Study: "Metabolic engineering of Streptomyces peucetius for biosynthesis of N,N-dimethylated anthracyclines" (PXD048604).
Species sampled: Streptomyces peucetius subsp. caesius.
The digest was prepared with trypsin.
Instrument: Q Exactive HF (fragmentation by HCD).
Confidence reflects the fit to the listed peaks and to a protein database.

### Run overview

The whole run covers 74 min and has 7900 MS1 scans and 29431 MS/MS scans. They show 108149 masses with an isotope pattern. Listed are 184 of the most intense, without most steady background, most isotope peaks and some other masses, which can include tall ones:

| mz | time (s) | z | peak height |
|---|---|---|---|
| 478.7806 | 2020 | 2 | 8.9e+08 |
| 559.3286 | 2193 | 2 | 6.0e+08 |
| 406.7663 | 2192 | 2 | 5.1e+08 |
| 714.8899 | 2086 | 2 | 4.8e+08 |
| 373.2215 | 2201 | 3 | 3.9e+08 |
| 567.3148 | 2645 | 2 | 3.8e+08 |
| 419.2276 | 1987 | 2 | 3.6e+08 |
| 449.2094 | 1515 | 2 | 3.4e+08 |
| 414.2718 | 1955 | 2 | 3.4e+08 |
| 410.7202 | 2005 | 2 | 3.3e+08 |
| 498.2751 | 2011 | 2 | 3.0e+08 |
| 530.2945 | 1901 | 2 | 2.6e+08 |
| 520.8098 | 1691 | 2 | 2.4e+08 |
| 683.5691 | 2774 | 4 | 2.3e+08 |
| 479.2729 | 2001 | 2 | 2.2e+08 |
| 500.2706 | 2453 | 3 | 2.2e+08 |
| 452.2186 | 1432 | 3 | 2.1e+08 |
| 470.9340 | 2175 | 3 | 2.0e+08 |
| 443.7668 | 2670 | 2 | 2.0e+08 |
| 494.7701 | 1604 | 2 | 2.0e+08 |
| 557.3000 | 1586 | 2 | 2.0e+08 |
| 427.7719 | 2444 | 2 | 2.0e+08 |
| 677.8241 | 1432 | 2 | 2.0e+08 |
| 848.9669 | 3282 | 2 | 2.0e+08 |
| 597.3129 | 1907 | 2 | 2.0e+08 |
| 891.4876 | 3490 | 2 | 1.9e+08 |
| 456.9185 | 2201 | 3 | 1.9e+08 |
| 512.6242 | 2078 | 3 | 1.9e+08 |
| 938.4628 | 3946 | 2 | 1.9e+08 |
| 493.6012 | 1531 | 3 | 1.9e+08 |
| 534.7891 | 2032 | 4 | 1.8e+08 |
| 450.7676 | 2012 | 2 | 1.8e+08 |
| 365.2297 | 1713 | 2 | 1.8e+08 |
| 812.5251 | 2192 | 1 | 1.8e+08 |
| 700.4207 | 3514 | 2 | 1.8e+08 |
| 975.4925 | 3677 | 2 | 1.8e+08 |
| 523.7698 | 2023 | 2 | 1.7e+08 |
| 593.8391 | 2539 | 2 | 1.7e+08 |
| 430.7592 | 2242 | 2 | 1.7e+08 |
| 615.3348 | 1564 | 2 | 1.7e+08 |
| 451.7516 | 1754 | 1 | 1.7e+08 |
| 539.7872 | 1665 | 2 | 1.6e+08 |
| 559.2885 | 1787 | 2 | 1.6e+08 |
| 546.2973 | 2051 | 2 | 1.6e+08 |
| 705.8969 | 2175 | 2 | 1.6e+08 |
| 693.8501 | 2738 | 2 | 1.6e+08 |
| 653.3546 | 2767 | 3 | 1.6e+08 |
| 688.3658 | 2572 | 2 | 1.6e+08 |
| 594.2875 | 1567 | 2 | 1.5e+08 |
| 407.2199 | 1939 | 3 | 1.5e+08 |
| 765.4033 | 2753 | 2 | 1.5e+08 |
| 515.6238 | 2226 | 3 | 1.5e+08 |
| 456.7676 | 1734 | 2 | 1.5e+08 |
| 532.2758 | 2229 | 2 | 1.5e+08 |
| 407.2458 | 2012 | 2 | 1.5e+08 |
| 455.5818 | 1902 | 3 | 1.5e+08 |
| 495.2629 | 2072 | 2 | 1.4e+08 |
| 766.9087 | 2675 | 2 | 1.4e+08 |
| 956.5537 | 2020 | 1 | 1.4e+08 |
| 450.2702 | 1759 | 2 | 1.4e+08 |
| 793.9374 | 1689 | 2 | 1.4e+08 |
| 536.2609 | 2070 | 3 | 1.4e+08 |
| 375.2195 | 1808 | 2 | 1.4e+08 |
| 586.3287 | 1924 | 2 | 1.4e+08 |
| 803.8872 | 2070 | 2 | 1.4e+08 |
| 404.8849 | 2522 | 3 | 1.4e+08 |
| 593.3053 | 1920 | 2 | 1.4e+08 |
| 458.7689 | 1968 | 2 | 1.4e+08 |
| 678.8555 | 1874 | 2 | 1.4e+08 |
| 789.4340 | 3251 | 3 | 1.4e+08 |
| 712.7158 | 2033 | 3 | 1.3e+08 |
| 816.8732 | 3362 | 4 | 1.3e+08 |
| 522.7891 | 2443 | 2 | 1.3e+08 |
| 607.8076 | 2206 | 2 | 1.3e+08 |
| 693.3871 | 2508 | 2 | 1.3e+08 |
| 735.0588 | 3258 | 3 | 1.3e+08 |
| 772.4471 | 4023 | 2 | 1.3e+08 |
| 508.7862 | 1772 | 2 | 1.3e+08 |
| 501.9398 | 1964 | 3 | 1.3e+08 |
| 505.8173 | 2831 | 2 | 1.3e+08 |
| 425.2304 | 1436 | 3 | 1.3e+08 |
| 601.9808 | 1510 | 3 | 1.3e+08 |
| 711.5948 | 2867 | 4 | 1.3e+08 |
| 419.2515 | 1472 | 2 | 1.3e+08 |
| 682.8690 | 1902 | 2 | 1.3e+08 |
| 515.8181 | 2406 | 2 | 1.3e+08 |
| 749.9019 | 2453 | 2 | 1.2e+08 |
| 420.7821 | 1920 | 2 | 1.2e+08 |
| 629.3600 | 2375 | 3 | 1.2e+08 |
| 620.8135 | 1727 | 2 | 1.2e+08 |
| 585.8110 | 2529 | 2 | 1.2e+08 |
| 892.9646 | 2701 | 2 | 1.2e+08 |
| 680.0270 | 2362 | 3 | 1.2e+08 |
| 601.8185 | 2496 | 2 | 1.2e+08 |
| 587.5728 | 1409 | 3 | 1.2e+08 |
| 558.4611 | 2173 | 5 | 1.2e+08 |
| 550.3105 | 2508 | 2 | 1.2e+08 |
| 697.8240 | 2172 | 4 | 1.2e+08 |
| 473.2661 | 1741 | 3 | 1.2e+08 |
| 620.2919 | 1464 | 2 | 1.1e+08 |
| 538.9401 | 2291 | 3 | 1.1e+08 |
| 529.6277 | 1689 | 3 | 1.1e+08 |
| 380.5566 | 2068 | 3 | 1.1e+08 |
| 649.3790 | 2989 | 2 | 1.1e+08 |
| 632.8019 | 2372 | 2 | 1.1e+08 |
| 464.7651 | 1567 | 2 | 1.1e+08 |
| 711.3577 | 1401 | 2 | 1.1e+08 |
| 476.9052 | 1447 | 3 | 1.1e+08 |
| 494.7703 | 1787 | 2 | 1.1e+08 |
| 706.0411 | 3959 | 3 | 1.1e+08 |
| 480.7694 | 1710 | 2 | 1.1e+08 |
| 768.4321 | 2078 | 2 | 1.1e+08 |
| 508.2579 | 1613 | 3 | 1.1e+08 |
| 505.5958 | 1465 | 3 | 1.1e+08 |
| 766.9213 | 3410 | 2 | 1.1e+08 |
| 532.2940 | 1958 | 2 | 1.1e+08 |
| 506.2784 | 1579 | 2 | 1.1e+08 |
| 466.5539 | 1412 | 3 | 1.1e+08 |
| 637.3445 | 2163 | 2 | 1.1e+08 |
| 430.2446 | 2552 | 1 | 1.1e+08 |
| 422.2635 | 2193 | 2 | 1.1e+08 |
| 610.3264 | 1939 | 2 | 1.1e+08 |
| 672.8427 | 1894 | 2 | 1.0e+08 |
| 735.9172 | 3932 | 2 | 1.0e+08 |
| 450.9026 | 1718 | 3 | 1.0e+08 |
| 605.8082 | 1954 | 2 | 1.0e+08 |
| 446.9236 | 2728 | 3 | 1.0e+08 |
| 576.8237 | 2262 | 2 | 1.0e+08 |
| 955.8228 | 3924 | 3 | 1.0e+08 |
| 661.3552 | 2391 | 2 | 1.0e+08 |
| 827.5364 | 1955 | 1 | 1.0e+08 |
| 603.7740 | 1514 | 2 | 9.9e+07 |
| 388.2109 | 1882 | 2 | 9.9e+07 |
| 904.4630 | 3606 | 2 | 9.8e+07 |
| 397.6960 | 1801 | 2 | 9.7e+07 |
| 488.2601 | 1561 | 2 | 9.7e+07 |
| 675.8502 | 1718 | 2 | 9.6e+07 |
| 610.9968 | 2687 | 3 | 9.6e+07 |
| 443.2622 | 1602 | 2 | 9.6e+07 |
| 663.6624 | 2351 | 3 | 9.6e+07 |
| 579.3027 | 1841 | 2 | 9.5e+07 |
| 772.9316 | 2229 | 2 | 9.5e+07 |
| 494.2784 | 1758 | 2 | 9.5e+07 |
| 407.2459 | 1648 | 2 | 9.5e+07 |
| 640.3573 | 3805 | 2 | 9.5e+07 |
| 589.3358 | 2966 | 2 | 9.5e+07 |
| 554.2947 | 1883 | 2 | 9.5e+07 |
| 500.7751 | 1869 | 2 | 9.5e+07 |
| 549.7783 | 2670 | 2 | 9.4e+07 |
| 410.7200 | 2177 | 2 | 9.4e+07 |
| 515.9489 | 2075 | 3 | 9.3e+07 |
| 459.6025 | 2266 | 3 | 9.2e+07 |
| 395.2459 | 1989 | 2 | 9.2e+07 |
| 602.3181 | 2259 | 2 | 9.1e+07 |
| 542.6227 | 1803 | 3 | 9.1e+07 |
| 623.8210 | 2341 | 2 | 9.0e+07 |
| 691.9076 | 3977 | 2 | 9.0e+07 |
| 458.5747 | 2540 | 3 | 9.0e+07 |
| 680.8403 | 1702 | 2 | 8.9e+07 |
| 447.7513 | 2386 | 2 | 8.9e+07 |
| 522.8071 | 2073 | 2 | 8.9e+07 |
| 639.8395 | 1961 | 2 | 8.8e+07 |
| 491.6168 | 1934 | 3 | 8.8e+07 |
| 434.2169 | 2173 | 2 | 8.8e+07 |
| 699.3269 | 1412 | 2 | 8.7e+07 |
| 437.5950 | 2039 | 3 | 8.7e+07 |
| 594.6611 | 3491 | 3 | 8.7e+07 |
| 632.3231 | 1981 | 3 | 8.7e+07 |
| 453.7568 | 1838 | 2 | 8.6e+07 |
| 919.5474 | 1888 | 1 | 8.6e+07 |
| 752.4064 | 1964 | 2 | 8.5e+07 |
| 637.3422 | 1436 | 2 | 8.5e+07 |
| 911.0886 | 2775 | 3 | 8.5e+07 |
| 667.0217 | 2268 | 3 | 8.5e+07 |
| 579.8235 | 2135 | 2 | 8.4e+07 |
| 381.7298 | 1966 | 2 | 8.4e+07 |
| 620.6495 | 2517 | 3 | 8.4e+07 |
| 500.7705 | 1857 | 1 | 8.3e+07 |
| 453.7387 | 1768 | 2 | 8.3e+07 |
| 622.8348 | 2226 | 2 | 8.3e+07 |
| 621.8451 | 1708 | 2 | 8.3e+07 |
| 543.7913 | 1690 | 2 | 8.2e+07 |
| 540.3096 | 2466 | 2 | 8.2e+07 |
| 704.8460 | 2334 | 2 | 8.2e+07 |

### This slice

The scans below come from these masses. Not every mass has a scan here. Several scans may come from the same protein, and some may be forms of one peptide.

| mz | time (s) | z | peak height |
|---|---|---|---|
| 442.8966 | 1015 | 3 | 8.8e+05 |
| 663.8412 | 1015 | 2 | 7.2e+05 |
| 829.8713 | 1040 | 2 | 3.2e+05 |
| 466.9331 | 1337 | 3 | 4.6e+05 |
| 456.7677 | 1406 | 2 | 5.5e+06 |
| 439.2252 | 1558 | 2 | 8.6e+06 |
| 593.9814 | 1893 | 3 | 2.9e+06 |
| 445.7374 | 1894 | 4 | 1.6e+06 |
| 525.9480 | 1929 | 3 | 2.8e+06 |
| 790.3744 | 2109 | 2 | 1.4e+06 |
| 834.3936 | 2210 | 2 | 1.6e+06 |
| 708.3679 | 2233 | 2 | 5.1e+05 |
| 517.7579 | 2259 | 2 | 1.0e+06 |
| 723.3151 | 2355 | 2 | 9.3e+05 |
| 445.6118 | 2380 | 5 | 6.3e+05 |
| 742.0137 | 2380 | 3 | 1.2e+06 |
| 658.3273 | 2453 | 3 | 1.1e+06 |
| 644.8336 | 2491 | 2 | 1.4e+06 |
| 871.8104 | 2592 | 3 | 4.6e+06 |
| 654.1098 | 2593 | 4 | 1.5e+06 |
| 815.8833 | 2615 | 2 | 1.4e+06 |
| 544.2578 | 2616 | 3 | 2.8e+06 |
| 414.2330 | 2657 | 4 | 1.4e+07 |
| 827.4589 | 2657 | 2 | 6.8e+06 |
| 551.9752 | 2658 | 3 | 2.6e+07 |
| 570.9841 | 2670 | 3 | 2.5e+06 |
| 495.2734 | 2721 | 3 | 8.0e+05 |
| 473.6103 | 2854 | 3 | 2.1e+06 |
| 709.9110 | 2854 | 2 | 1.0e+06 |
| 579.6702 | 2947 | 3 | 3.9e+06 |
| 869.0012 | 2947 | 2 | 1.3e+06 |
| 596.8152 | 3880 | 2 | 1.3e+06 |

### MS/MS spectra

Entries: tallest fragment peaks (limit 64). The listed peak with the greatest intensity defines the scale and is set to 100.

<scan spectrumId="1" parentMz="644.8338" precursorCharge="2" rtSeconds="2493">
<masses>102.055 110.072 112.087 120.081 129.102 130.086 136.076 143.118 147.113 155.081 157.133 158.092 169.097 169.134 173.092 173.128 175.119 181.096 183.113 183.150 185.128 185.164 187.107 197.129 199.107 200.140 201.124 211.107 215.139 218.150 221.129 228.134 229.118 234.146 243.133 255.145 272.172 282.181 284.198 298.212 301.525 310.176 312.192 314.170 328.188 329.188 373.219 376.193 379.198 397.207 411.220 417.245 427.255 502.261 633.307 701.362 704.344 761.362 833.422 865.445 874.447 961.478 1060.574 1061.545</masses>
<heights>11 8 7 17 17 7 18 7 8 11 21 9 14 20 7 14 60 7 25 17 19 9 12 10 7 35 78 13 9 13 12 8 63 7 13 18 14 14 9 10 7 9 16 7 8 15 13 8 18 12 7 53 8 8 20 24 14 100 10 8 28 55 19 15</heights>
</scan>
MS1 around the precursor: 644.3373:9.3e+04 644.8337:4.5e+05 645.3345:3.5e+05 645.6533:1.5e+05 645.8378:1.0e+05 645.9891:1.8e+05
Peak identities:
  761.36 y7
  201.12 a2
  229.12 b2
  175.12 y1
  961.48 y9
  874.45 y8
  633.31 y5
  255.15 y2-NH3
  704.34 y6
  169.10 internal-VS-H2O
  272.17 y2
  211.11 b2-H2O
  373.22 y3
  397.21 b4-H2O
  187.11 internal-VS
  102.06 a1
  158.09 y1-NH3
  310.18 b3-H2O
  502.26 y4
  328.19 b3
  199.11 internal-TP
  112.09 immonium R-NH3
  181.10 internal-TP-H2O
Candidate sequences:
1. EVVSLGAMETPR: 99%

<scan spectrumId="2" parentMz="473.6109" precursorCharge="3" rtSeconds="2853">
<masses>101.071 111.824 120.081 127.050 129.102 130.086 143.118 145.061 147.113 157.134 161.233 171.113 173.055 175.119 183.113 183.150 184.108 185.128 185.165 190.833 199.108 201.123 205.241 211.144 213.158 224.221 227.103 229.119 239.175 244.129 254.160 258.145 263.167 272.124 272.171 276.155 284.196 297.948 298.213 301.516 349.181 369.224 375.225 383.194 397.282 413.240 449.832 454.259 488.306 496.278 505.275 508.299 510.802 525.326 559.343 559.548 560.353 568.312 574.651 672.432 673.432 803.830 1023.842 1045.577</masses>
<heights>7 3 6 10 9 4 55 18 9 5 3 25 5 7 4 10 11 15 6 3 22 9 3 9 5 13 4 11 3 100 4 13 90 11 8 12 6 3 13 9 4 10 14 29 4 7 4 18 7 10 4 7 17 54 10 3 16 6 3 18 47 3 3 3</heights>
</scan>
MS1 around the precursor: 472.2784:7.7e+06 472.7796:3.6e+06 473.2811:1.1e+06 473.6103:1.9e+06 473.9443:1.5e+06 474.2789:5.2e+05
Peak identities:
  263.17 y4 2+
  143.12 a2
  525.33 y4
  383.19 internal-PLGD
  171.11 b2
  454.26 y8 2+
  510.80 y9 2+
  272.17 y2
  175.12 y1
  508.30 y4-NH3
  284.20 b3
  568.31 y10 2+
  254.16 y2-H2O
Candidate sequences:
1. AVLDLPLGDPRPR: 99%

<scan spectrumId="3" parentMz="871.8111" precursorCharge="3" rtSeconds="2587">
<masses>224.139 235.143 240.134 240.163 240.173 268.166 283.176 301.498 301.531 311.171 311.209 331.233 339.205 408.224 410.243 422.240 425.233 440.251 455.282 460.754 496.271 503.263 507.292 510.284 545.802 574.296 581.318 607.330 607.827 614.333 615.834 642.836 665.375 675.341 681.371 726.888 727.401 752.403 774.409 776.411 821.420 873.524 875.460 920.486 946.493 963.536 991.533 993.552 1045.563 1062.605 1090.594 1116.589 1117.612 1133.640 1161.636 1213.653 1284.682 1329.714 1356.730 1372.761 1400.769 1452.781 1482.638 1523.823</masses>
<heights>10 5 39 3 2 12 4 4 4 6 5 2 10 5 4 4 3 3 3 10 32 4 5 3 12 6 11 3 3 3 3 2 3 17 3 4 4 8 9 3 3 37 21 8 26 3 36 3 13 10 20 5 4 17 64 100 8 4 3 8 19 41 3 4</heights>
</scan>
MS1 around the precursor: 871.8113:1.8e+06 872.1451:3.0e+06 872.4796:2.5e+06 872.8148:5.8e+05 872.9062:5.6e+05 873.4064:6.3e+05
Peak identities:
  1213.65 y12
  1161.64 b12
  1452.78 y15
  240.13 internal-APA
  991.53 b10
  496.27 b10 2+
  946.49 y9
  875.46 y8
  1090.59 b11
  1400.77 b15
  675.34 y6
  1133.64 a12
  1045.56 y10
  268.17 internal-VAP
  545.80 b11 2+
  581.32 b12 2+
  1062.61 a11
  339.21 internal-PAAV
  460.75 b9 2+
  774.41 y7
  1372.76 a15
  920.49 b9
  752.40 b7
  1284.68 y13
  311.17 internal-APAA
  574.30 y5
  408.22 internal-PAAPA
  1116.59 y11
  507.29 internal-PAAVAP
  726.89 y15 2+
  1523.82 y16
  410.24 internal-PAAVA
  1329.71 b14
  503.26 y4
  607.83 y12 2+ isotope
  963.54 a10
  425.23 b8 2+
  681.37 b6
  607.33 y12 2+
  665.38 b14 2+
  440.25 internal-PAVAT
  776.41 b17-NH3 2+
Candidate sequences:
1. AVQRPEAPAAVAPAAPAVATVTAQAER: 99%

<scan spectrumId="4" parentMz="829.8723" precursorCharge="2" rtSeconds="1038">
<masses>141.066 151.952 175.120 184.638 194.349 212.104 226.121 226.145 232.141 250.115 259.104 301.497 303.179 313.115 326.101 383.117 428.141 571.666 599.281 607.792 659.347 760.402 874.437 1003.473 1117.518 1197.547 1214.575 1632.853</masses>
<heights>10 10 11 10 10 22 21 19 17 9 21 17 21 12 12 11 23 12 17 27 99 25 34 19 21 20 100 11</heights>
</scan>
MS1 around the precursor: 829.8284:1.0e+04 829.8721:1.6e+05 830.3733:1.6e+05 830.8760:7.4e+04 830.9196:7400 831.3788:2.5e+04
Peak identities: none made
Candidate sequences: none found

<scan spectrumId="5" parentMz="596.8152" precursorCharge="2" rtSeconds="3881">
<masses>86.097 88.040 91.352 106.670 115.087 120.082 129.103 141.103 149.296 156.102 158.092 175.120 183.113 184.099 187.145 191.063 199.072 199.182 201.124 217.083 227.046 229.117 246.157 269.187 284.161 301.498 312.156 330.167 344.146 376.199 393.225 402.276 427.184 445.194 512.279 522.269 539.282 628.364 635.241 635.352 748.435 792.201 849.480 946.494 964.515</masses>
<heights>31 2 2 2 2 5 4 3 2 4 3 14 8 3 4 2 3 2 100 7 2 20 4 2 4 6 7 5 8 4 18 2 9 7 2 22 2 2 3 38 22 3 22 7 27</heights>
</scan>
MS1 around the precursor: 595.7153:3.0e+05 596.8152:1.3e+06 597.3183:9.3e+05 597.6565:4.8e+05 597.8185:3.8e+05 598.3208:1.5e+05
Peak identities:
  201.12 a2
  635.35 y5
  86.10 immonium L/I
  964.52 y8
  849.48 y7
  522.27 y4
  748.44 y6
  229.12 b2
  393.23 y3
  175.12 y1
  427.18 b4-H2O
  344.15 b3
  946.49 y8-H2O
  312.16 internal-LDT-H2O
  445.19 b4
  217.08 internal-DT
  120.08 immonium F
  330.17 internal-LDT
  246.16 y2
  376.20 y3-NH3
  199.07 internal-DT-H2O
  158.09 y1-NH3
  88.04 a1
Candidate sequences:
1. DLDTLLEFAR: 99%

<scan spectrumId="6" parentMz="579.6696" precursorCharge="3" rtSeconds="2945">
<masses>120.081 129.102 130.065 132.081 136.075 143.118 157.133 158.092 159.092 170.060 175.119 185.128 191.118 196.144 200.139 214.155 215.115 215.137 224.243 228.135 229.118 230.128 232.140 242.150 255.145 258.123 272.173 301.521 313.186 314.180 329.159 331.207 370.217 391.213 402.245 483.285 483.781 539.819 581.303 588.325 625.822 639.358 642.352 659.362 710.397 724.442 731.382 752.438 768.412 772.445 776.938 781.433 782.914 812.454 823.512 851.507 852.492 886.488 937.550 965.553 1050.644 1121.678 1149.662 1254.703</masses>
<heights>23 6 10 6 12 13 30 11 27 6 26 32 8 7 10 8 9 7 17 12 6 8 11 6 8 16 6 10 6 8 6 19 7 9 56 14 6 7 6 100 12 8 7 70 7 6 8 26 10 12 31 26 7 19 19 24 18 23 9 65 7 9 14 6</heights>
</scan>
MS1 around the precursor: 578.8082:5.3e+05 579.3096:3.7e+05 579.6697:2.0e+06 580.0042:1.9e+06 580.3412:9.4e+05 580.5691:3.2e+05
Peak identities: none made
Candidate sequences: unknown

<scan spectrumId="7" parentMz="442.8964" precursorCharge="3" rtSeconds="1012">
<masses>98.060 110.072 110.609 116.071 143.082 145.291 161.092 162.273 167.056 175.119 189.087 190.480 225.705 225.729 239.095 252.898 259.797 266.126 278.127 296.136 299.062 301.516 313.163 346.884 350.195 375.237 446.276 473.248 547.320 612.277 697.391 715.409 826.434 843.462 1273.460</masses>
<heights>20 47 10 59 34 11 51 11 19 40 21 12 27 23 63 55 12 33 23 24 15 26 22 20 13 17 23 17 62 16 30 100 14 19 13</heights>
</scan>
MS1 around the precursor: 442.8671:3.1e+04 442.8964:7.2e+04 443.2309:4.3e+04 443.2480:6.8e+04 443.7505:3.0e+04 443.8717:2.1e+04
Peak identities:
  715.41 y7
  547.32 y5
  161.09 a2
  110.07 immonium H
  175.12 y1
  266.13 internal-HQ
  697.39 y7-H2O
  296.14 internal-SAH
  446.28 y4
  278.13 internal-SAH-H2O
  189.09 b2
  843.46 y8
  375.24 y3
  612.28 b6
  826.43 y8-NH3
Candidate sequences:
1. STSAHQPATATVR: 99%

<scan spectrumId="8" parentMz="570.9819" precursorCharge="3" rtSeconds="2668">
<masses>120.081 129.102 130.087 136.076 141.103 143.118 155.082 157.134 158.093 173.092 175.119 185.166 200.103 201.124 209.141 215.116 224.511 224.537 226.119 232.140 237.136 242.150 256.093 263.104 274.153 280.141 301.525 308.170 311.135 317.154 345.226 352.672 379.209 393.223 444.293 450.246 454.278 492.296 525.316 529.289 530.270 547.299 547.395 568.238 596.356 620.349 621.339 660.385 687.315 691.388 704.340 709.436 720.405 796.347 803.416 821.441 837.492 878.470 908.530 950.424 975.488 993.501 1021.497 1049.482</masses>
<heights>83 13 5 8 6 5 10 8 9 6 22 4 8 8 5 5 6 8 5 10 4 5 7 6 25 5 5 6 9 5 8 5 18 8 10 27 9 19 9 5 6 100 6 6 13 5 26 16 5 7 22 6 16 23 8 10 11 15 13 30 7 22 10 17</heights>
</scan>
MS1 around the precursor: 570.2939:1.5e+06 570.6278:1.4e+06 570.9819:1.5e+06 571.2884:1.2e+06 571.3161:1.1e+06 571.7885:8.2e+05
Peak identities:
  120.08 immonium F
  704.34 b6
  379.21 internal-AAHV
  596.36 y6
  129.10 y1-H2O
  908.53 y10
  837.49 y9
  525.32 y5
  454.28 y4
  393.22 internal-LAAH
  200.10 internal-AGA
  201.12 y2-NH3
  803.42 b7
  709.44 y7
  308.17 internal-AHV
  280.14 internal-AAH
  130.09 y1-NH3
  242.15 internal-AVA
  687.32 b6-NH3
  317.15 b5 2+
  352.67 b6 2+
Candidate sequences:
1. [Carbamidomethyl]-GDKFQAVAGALAAHVAK: 35%
2. GDK[Carbamidomethyl]FQAVAGALAAHVAK: 25%
3. GD[Carbamidomethyl]KFQAVAGALAAHVAK: 5%
Positional isomers that this scan does not fully resolve.

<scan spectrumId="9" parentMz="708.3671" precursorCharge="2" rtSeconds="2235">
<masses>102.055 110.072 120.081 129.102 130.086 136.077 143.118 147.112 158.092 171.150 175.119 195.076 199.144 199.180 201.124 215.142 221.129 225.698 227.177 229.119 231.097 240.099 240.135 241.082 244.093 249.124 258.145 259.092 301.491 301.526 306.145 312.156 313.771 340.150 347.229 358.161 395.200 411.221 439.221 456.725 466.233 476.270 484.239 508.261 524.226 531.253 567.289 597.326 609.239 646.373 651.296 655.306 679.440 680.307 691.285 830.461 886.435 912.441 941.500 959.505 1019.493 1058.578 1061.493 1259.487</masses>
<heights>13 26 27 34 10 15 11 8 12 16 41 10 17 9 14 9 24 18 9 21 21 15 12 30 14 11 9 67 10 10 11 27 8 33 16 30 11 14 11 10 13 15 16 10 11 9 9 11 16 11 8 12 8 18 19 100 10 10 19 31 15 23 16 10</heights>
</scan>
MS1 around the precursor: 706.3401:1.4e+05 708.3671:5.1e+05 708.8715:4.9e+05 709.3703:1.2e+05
Peak identities:
  830.46 y8
  259.09 b2
  129.10 y1-H2O
  340.15 b3-H2O
  959.51 y9
  358.16 b3
  241.08 b2-H2O
  1058.58 y10
  231.10 a2
  941.50 y9-H2O
  484.24 internal-PSAVE
  347.23 y3
  476.27 y4
  102.06 a1
  240.14 internal-SAV-H2O
  646.37 y6
  439.22 b4-H2O
  597.33 internal-PSAVEL
  130.09 y1-NH3
  258.15 internal-SAV
  147.11 y1
Candidate sequences:
1. EEVVEPSAVELSK: 99%

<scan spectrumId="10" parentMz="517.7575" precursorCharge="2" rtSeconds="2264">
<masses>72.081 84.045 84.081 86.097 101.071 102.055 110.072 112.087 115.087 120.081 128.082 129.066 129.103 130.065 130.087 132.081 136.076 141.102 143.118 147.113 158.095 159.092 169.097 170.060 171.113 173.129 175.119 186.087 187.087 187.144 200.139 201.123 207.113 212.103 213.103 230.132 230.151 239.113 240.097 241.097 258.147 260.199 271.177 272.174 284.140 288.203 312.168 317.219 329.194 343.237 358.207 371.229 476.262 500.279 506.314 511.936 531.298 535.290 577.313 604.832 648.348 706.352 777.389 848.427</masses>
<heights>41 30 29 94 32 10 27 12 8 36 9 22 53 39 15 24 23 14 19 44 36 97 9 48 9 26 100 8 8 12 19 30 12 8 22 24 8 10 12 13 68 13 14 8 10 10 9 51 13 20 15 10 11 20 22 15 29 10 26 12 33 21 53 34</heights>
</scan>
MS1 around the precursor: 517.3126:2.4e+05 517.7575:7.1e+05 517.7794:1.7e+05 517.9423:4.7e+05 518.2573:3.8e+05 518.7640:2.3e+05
Peak identities:
  175.12 y1
  159.09 immonium W
  777.39 y7
  158.10 y1-NH3
  120.08 immonium F
  848.43 y8
  84.05 immonium E-H2O
  577.31 y5
  230.13 a2
  706.35 y6
  329.19 y3
  112.09 immonium R-NH3
  476.26 y4
  102.06 immonium E
  312.17 y3-NH3
  272.17 y2
Candidate sequences:
1. WAAETFGPR: 99%

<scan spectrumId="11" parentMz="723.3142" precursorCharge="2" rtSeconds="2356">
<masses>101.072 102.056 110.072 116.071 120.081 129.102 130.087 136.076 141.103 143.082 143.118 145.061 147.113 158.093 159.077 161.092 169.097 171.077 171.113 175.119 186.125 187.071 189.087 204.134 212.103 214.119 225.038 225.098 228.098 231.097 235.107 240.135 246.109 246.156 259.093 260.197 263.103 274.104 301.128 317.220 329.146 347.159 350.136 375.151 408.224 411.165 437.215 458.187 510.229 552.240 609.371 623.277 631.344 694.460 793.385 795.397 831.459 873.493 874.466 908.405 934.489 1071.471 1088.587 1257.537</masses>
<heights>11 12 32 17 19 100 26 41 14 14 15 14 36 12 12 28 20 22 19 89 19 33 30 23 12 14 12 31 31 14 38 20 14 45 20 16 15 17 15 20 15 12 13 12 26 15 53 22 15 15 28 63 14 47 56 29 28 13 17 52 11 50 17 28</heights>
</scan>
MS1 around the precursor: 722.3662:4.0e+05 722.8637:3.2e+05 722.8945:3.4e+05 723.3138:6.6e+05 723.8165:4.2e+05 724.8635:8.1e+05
Peak identities:
  175.12 y1
  623.28 y5
  793.39 y7
  437.22 y3
  908.41 y8
  1071.47 y9
  136.08 immonium Y
  228.10 b3-H2O
  189.09 b2
  1257.54 y11
  161.09 a2
  171.08 b2-H2O
  120.08 immonium F
  274.10 internal-SGE
  552.24 y4
  246.11 b3
  350.14 internal-GEY
  158.09 y1-NH3
  102.06 immonium E
  375.15 b4
Candidate sequences:
1. TSGEYDAVADFDR: 99%

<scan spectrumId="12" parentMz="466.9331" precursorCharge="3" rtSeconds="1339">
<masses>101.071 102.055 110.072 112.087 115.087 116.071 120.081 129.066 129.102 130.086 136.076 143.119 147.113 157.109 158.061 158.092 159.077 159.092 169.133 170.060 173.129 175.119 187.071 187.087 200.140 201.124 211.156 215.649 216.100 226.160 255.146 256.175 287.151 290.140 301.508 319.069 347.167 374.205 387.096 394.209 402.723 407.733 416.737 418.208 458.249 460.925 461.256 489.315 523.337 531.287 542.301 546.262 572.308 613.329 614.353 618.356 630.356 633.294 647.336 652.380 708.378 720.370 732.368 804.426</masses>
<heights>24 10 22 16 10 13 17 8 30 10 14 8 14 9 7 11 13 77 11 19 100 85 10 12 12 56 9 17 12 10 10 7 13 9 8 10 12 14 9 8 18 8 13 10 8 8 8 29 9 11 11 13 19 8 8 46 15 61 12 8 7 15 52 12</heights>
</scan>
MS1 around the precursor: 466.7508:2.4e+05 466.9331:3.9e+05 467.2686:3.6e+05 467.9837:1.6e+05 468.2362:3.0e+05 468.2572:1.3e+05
Peak identities:
  175.12 y1
  572.31 y10 2+
  120.08 b2-NH3 2+
  215.65 y3 2+
  112.09 immonium R-NH3
  374.21 y6 2+
  542.30 y4-NH3
  158.09 y1-NH3
  102.06 immonium E
  523.34 b5
  157.11 y1-H2O
  613.33 y11-NH3 2+
  461.26 prec-NH3 3+
  460.93 prec-H2O 3+
  652.38 b6
  256.18 b2
Candidate sequences:
1. RVPLGESTEVRR: 90%

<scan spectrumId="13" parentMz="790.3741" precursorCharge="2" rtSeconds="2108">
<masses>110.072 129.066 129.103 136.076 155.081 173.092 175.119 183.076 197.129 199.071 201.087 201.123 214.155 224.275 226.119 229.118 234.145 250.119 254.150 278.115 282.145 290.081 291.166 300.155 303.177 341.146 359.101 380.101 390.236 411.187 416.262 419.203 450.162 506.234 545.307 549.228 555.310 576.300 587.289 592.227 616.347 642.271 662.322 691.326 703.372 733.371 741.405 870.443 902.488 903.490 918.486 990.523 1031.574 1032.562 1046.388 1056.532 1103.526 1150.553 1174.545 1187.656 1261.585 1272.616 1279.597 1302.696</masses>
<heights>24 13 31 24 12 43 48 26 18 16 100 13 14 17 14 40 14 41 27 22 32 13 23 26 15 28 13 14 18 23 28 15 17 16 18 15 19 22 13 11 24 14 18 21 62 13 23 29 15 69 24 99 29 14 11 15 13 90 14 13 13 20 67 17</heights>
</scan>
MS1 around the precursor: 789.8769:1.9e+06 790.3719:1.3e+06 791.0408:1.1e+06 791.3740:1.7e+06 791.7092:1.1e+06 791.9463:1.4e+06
Peak identities:
  201.09 b2
  990.52 y9
  1150.55 y10
  903.49 y8
  1279.60 y11
  703.37 y6
  175.12 y1
  173.09 a2
  229.12 internal-VE
  282.15 b3-H2O
  416.26 y3
  183.08 b2-H2O
  300.16 b3
  616.35 y5
  411.19 b4-H2O
  545.31 y4
  303.18 y2
  201.12 internal-SL
  1261.59 y11-H2O
  290.08 internal-EC[Carbamidomethyl]
Candidate sequences:
1. EAVEC[Carbamidomethyl]SLSSAELQR with an M+1 precursor: 90%

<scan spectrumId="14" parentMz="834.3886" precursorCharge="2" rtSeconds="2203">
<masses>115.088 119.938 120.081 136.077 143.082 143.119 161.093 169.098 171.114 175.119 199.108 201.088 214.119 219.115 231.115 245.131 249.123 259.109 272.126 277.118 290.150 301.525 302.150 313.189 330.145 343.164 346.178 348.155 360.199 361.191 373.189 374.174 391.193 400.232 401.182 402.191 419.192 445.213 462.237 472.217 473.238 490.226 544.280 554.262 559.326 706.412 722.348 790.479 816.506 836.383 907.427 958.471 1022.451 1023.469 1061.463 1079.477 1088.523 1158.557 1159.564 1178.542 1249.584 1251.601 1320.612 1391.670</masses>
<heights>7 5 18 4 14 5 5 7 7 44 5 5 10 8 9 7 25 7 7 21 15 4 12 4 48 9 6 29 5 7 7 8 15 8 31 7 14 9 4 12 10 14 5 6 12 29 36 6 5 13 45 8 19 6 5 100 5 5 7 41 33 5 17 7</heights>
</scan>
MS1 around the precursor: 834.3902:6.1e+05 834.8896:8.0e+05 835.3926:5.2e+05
Peak identities:
  1079.48 y10
  330.15 b3-H2O
  907.43 y8
  175.12 y1
  1178.54 y11
  722.35 y6
  1249.58 y12
  401.18 b4-H2O
  348.16 b3
  249.12 a2
  277.12 b2
  1022.45 y9
  120.08 immonium F
  1320.61 y13
  391.19 y3
  290.15 y2
  419.19 b4
  143.08 internal-AA
  490.23 b5
  836.38 y7
  472.22 b5-H2O
  214.12 internal-AAA
  343.16 internal-AVGD
  445.21 y8-H2O 2+
  219.12 internal-FA
  373.19 y3-H2O
  115.09 internal-AA-CO
  169.10 internal-PA
  171.11 internal-AV
  259.11 b2-H2O
  272.13 internal-VGD
  1391.67 y14
  554.26 y4
  1061.46 y10-H2O
  143.12 internal-AV-CO
  313.19 internal-AAAV
  136.08 immonium Y
  462.24 a5
Candidate sequences:
1. EFAAAVGDANPAYTDR: 99%
Likely also present: TPFYAEGGGQLADQGR [z=2] - b2 199.11, b3 346.18, y3 360.20, y10 958.47, y12 1158.56

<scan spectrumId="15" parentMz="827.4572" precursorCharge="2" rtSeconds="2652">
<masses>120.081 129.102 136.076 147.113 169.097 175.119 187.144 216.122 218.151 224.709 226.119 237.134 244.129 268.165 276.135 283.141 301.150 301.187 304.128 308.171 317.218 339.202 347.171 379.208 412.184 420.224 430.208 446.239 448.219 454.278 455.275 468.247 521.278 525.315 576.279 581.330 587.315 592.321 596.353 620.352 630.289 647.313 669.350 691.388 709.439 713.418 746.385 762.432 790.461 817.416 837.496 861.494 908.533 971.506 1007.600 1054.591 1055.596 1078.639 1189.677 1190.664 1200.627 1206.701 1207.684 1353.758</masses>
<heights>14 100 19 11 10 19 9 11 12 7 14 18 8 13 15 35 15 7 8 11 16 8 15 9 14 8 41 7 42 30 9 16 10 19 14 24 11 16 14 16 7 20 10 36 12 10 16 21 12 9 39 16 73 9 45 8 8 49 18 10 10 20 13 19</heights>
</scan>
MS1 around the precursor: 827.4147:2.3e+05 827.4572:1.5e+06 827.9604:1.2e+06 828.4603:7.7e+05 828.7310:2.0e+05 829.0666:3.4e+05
Peak identities:
  129.10 y1-H2O
  908.53 y10
  1078.64 y12
  1007.60 y11
  448.22 b4
  430.21 b4-H2O
  837.50 y9
  283.14 b3-H2O
  454.28 y4
  647.31 b6
  1206.70 y13
  525.32 y5
  1353.76 y14
  237.13 internal-HV
  1189.68 y13-NH3
  317.22 y3
  746.39 b7
  301.15 b3
  347.17 internal-FQA
  276.14 internal-FQ
  576.28 b5
  596.35 y6
  120.08 immonium F
  218.15 y2
  709.44 y7
  147.11 y1
  308.17 internal-AHV
  521.28 b11-NH3 2+
  669.35 b14 2+
  379.21 internal-AAHV
  817.42 b8
  420.22 a4
  244.13 internal-DK
  630.29 b6-NH3
  446.24 internal-FQAV
Candidate sequences:
1. GDKFQAVAGALAAHVAK: 99%

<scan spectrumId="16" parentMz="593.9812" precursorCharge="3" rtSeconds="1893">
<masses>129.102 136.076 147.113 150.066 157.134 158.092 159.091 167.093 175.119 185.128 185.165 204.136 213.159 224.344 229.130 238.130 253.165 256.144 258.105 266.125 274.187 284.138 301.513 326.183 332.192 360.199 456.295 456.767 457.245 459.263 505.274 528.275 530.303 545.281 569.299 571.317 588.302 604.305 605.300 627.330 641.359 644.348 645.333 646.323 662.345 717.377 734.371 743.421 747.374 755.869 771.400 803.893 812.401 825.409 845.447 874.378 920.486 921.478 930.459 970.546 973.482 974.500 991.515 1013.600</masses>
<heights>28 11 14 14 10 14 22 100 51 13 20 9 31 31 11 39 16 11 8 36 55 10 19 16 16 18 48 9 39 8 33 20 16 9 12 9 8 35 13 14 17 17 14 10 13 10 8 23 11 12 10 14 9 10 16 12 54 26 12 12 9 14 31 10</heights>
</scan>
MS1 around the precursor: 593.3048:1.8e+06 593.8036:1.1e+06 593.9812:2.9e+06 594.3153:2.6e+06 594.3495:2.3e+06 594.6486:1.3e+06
Peak identities:
  175.12 y1
  457.25 y4
  505.27 b8 2+
  991.52 b8-H2O
  159.09 immonium W
  528.28 b4
  360.20 y3
  641.36 b5
  253.17 b2-NH3
  158.09 y1-NH3
  662.35 b10 2+
  569.30 b9 2+
  755.87 y12 2+
  747.37 y12-NH3 2+
  229.13 y4 2+
  771.40 y6
  825.41 y13-NH3 2+
  588.30 prec-NH3 3+
Candidate sequences:
1. IREELPRDQWPANR: 99%

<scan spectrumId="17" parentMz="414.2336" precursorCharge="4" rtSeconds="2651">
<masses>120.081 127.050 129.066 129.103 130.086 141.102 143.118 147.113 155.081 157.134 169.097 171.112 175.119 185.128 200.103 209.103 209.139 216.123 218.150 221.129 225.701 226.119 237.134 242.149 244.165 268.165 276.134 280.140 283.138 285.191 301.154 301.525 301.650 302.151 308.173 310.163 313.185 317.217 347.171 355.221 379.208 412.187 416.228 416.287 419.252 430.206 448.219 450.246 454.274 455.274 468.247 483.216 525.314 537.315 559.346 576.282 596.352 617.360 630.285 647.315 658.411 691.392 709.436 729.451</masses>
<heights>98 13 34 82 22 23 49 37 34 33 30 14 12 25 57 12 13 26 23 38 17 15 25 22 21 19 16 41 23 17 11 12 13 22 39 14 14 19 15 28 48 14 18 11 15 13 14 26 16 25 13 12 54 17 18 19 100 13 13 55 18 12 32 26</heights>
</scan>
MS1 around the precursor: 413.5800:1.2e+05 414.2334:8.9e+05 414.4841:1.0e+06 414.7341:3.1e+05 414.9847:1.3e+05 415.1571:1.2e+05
The same neutral mass as scan 15, at another charge and at about the same time. Shared peaks include that scan's b6, y1, y2, y3, y4, y5, y6 and y7.
Peak identities:
  596.35 y6
  120.08 immonium F
  129.10 y1-H2O
  200.10 internal-AGA
  647.32 b6
  525.31 y5
  379.21 internal-AAHV
  280.14 internal-AAH
  308.17 internal-AHV
  147.11 y1
  709.44 y7
  355.22 y7 2+
  218.15 y2
  283.14 b3-H2O
  130.09 y1-NH3
  242.15 internal-AVA
  576.28 b5
  317.22 y3
  454.27 y4
  347.17 internal-FQA
  419.25 y9 2+
  313.19 internal-AGAL
  448.22 b4
  630.29 b6-NH3
  430.21 b4-H2O
  301.15 b3
Candidate sequences:
1. GDKFQAVAGALAAHVAK: 99%

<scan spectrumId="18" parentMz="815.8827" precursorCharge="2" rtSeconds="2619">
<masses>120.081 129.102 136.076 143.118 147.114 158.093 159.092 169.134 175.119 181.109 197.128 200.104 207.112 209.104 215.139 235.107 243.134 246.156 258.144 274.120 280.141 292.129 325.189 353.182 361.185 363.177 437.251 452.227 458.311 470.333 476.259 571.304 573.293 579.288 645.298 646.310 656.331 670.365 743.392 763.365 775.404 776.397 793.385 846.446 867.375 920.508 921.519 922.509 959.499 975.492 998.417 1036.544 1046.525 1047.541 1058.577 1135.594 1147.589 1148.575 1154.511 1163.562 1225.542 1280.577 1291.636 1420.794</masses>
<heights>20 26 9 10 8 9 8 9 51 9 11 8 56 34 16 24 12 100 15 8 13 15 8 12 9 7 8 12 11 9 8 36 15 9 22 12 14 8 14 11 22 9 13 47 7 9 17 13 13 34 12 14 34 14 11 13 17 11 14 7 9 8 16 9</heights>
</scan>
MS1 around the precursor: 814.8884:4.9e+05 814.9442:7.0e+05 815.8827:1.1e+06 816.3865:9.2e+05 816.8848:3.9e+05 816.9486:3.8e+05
Peak identities:
  175.12 y1
  120.08 immonium F
  258.14 b3
  1154.51 y10
  998.42 y8
  452.23 y4
  158.09 y1-NH3
  136.08 immonium Y
  1225.54 y11
  867.38 y7
Candidate sequences:
1. TGVFAGVMYHDYGGR with an M+1 precursor: 99%

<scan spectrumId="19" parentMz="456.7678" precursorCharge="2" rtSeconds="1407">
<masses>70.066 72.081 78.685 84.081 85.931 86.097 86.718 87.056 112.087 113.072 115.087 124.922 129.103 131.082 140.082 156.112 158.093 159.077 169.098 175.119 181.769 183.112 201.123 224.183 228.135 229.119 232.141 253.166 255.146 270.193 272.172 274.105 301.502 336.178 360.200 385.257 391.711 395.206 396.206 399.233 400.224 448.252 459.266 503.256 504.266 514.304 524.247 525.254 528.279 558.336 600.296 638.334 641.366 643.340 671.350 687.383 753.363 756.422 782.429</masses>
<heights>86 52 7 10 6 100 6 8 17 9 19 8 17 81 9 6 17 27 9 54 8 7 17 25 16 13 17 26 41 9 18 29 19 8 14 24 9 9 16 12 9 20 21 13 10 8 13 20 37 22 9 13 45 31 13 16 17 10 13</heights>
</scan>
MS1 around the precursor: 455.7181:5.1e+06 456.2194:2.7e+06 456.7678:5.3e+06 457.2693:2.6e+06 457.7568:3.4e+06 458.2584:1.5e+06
Compared with scan 16, the neutral mass is about 867.40 Da lighter. The peaks in common include scan 16's b4, b5 and y1.
Peak identities:
  86.10 immonium L/I
  70.07 immonium P
  175.12 y1
  641.37 b5
  255.15 y2-NH3
  528.28 b4
  643.34 y5
  253.17 b2-NH3
  385.26 y3
  448.25 prec-NH3 2+
  272.17 y2
  112.09 immonium R-NH3
  158.09 y1-NH3
  782.43 y6-NH3
  399.23 b3
  400.22 y6 2+
  270.19 b2
  391.71 y6-NH3 2+
  514.30 y4
Candidate sequences:
1. IREELPR: 99%

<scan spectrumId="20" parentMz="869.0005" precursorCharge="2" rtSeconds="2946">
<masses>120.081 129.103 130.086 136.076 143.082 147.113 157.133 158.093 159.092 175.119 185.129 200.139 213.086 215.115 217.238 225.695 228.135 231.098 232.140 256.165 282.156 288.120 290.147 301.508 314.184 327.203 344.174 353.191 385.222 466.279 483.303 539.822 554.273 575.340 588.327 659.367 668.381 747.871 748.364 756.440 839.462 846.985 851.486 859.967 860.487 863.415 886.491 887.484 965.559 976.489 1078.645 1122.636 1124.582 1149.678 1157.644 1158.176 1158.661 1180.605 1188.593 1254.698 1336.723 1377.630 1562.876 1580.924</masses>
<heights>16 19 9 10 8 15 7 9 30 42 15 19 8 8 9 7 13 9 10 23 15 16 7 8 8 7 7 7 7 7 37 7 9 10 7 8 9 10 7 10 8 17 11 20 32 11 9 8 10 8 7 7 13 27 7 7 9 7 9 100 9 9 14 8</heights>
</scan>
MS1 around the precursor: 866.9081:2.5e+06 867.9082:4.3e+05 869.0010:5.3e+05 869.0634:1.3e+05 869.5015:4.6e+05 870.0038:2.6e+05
Peak identities: none made
Candidate sequences: no confident match

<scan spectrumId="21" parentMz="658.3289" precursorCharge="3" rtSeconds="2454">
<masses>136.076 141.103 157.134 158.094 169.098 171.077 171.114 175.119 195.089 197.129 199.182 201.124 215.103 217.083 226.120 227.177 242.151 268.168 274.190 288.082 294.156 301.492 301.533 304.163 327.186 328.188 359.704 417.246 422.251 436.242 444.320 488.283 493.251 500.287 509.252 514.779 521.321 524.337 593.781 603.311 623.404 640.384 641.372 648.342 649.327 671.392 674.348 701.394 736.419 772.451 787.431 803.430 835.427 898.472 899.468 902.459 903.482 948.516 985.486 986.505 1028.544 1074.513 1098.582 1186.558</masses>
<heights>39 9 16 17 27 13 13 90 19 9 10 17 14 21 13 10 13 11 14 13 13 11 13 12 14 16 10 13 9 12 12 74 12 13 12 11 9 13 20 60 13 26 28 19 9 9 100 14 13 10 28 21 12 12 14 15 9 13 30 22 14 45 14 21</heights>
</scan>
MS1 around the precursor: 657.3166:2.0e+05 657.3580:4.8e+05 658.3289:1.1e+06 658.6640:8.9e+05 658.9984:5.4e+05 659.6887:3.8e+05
Peak identities:
  674.35 y6
  175.12 y1
  488.28 y4
  603.31 y5
  1074.51 y10
  136.08 immonium Y
  787.43 y7
  1186.56 b11
  593.78 b11 2+
  195.09 internal-GH
  158.09 y1-NH3
  902.46 y8
  899.47 b8
  736.42 b7
  294.16 internal-VGH
  288.08 internal-GDD
  417.25 y3
  304.16 y2
  509.25 y9 2+
  268.17 b3-NH3
  359.70 b7-H2O 2+
  422.25 b4
  521.32 b5
Candidate sequences:
1. KVGHVNTYGDDLADALER: 99%

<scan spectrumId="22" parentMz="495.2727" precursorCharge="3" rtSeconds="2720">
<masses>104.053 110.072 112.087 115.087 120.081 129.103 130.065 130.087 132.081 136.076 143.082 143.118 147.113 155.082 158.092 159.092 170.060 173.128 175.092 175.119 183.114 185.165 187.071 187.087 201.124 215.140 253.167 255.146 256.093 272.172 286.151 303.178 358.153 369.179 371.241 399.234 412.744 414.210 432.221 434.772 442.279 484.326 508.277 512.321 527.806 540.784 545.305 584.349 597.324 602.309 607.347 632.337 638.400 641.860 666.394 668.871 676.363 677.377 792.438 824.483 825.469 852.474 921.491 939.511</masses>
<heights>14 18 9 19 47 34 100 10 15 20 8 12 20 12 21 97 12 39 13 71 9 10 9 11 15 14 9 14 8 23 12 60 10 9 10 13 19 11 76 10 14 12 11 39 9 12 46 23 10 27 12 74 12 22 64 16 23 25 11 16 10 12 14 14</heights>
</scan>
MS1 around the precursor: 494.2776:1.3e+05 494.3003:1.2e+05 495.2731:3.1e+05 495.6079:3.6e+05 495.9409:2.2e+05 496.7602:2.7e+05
Peak identities:
  159.09 immonium W
  432.22 y4
  632.34 y6
  175.12 y1
  666.39 b6
  303.18 y3
  545.31 y5
  512.32 b4
  173.13 internal-SL-CO
  158.09 y1-NH3
  824.48 a7
  201.12 internal-SL
  921.49 b8-H2O
  939.51 b8
  399.23 b3
  484.33 a4
  155.08 internal-PG
  638.40 a6
  852.47 b7
  286.15 y3-NH3
  414.21 y4-H2O
  371.24 a3
  112.09 immonium R-NH3
  187.07 internal-EG
  253.17 b2-NH3
  183.11 internal-SL-H2O
Candidate sequences:
1. LRELPGWSLEGAR: 99%

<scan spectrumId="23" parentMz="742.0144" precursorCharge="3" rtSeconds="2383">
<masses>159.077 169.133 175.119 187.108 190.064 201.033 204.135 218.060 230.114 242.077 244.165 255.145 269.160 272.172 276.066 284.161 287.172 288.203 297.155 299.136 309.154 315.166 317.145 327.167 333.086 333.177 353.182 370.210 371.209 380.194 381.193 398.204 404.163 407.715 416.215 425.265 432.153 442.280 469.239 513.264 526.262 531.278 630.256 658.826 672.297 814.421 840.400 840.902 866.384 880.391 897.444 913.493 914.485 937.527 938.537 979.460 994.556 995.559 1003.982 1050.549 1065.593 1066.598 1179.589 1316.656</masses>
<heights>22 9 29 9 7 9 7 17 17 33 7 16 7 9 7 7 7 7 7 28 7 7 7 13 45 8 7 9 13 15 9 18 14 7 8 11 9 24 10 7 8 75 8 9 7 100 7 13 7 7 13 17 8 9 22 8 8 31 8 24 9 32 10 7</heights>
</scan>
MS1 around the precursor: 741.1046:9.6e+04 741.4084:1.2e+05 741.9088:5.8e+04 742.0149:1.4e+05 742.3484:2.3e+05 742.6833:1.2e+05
Peak identities:
  814.42 y6
  333.09 b3
  175.12 y1
  1050.55 y8
  218.06 b2
  913.49 y7
  380.19 internal-EHL
  404.16 a4
  840.90 y13 2+ isotope
  425.27 y3
  1179.59 y9
  658.83 y10 2+
  432.15 b4
  1003.98 y16 2+
  288.20 y2
  407.72 y6 2+
  190.06 a2
  1316.66 y10
  840.40 y13 2+
Candidate sequences:
1. GC[Carbamidomethyl]DVITFDHEHVPYEHLR: 99%

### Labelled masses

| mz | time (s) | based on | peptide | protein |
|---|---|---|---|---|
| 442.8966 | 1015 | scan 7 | STSAHQPATATVR | - |
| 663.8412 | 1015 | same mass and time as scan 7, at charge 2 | STSAHQPATATVR | - |
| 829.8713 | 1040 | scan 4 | unlabelled | - |
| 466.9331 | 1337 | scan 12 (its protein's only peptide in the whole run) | RVPLGESTEVRR | Pirin family protein (A0ABY6IG33) (rests on one peptide) |
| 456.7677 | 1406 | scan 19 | IREELPR | Siderophore-interacting protein (A0ABY6I2I9) |
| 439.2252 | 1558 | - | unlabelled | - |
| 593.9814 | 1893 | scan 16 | IREELPRDQWPANR | Siderophore-interacting protein (A0ABY6I2I9) |
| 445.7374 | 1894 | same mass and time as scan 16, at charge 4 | IREELPRDQWPANR | Siderophore-interacting protein (A0ABY6I2I9) |
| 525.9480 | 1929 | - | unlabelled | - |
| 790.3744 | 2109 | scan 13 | EAVEC[Carbamidomethyl]SLSSAELQR with an M+1 precursor | - |
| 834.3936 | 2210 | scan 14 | EFAAAVGDANPAYTDR | - |
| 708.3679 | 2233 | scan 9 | EEVVEPSAVELSK | - |
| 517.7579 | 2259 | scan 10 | WAAETFGPR | cysH |
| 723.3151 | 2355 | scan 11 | TSGEYDAVADFDR | - |
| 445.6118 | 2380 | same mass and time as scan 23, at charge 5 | GC[Carbamidomethyl]DVITFDHEHVPYEHLR | purK |
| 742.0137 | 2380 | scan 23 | GC[Carbamidomethyl]DVITFDHEHVPYEHLR | purK |
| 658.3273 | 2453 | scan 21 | KVGHVNTYGDDLADALER | purK |
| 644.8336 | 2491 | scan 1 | EVVSLGAMETPR | - |
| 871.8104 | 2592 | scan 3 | AVQRPEAPAAVAPAAPAVATVTAQAER | - |
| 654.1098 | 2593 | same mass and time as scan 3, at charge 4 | AVQRPEAPAAVAPAAPAVATVTAQAER | - |
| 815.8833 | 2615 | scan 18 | TGVFAGVMYHDYGGR with an M+1 precursor | - |
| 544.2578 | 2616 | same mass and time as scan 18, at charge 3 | TGVFAGVMYHDYGGR with an M+1 precursor | - |
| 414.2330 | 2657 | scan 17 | GDKFQAVAGALAAHVAK | - |
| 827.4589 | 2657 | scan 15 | GDKFQAVAGALAAHVAK | - |
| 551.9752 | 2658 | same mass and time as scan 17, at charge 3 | GDKFQAVAGALAAHVAK | - |
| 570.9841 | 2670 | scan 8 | [Carbamidomethyl]-GDKFQAVAGALAAHVAK (only a guess) | - |
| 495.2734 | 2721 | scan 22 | LRELPGWSLEGAR | - |
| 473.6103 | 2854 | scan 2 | AVLDLPLGDPRPR | purK |
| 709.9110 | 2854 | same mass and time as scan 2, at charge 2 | AVLDLPLGDPRPR | purK |
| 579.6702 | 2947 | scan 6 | unlabelled | - |
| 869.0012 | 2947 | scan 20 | unlabelled | - |
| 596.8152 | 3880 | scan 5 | DLDTLLEFAR | purK |

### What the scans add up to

- Scans 2, 5, 21 and 23: 4 peptides of N5-carboxyaminoimidazole ribonucleotide synthase (purK, A0ABY6IHK2). These scans cover residues 47-74, 288-300 and 345-362 of its 376 residues.
- Scans 16 and 19: 2 peptides of Siderophore-interacting protein (OGH68_06785, A0ABY6I2I9). These scans cover residues 73-86 of its 284 residues.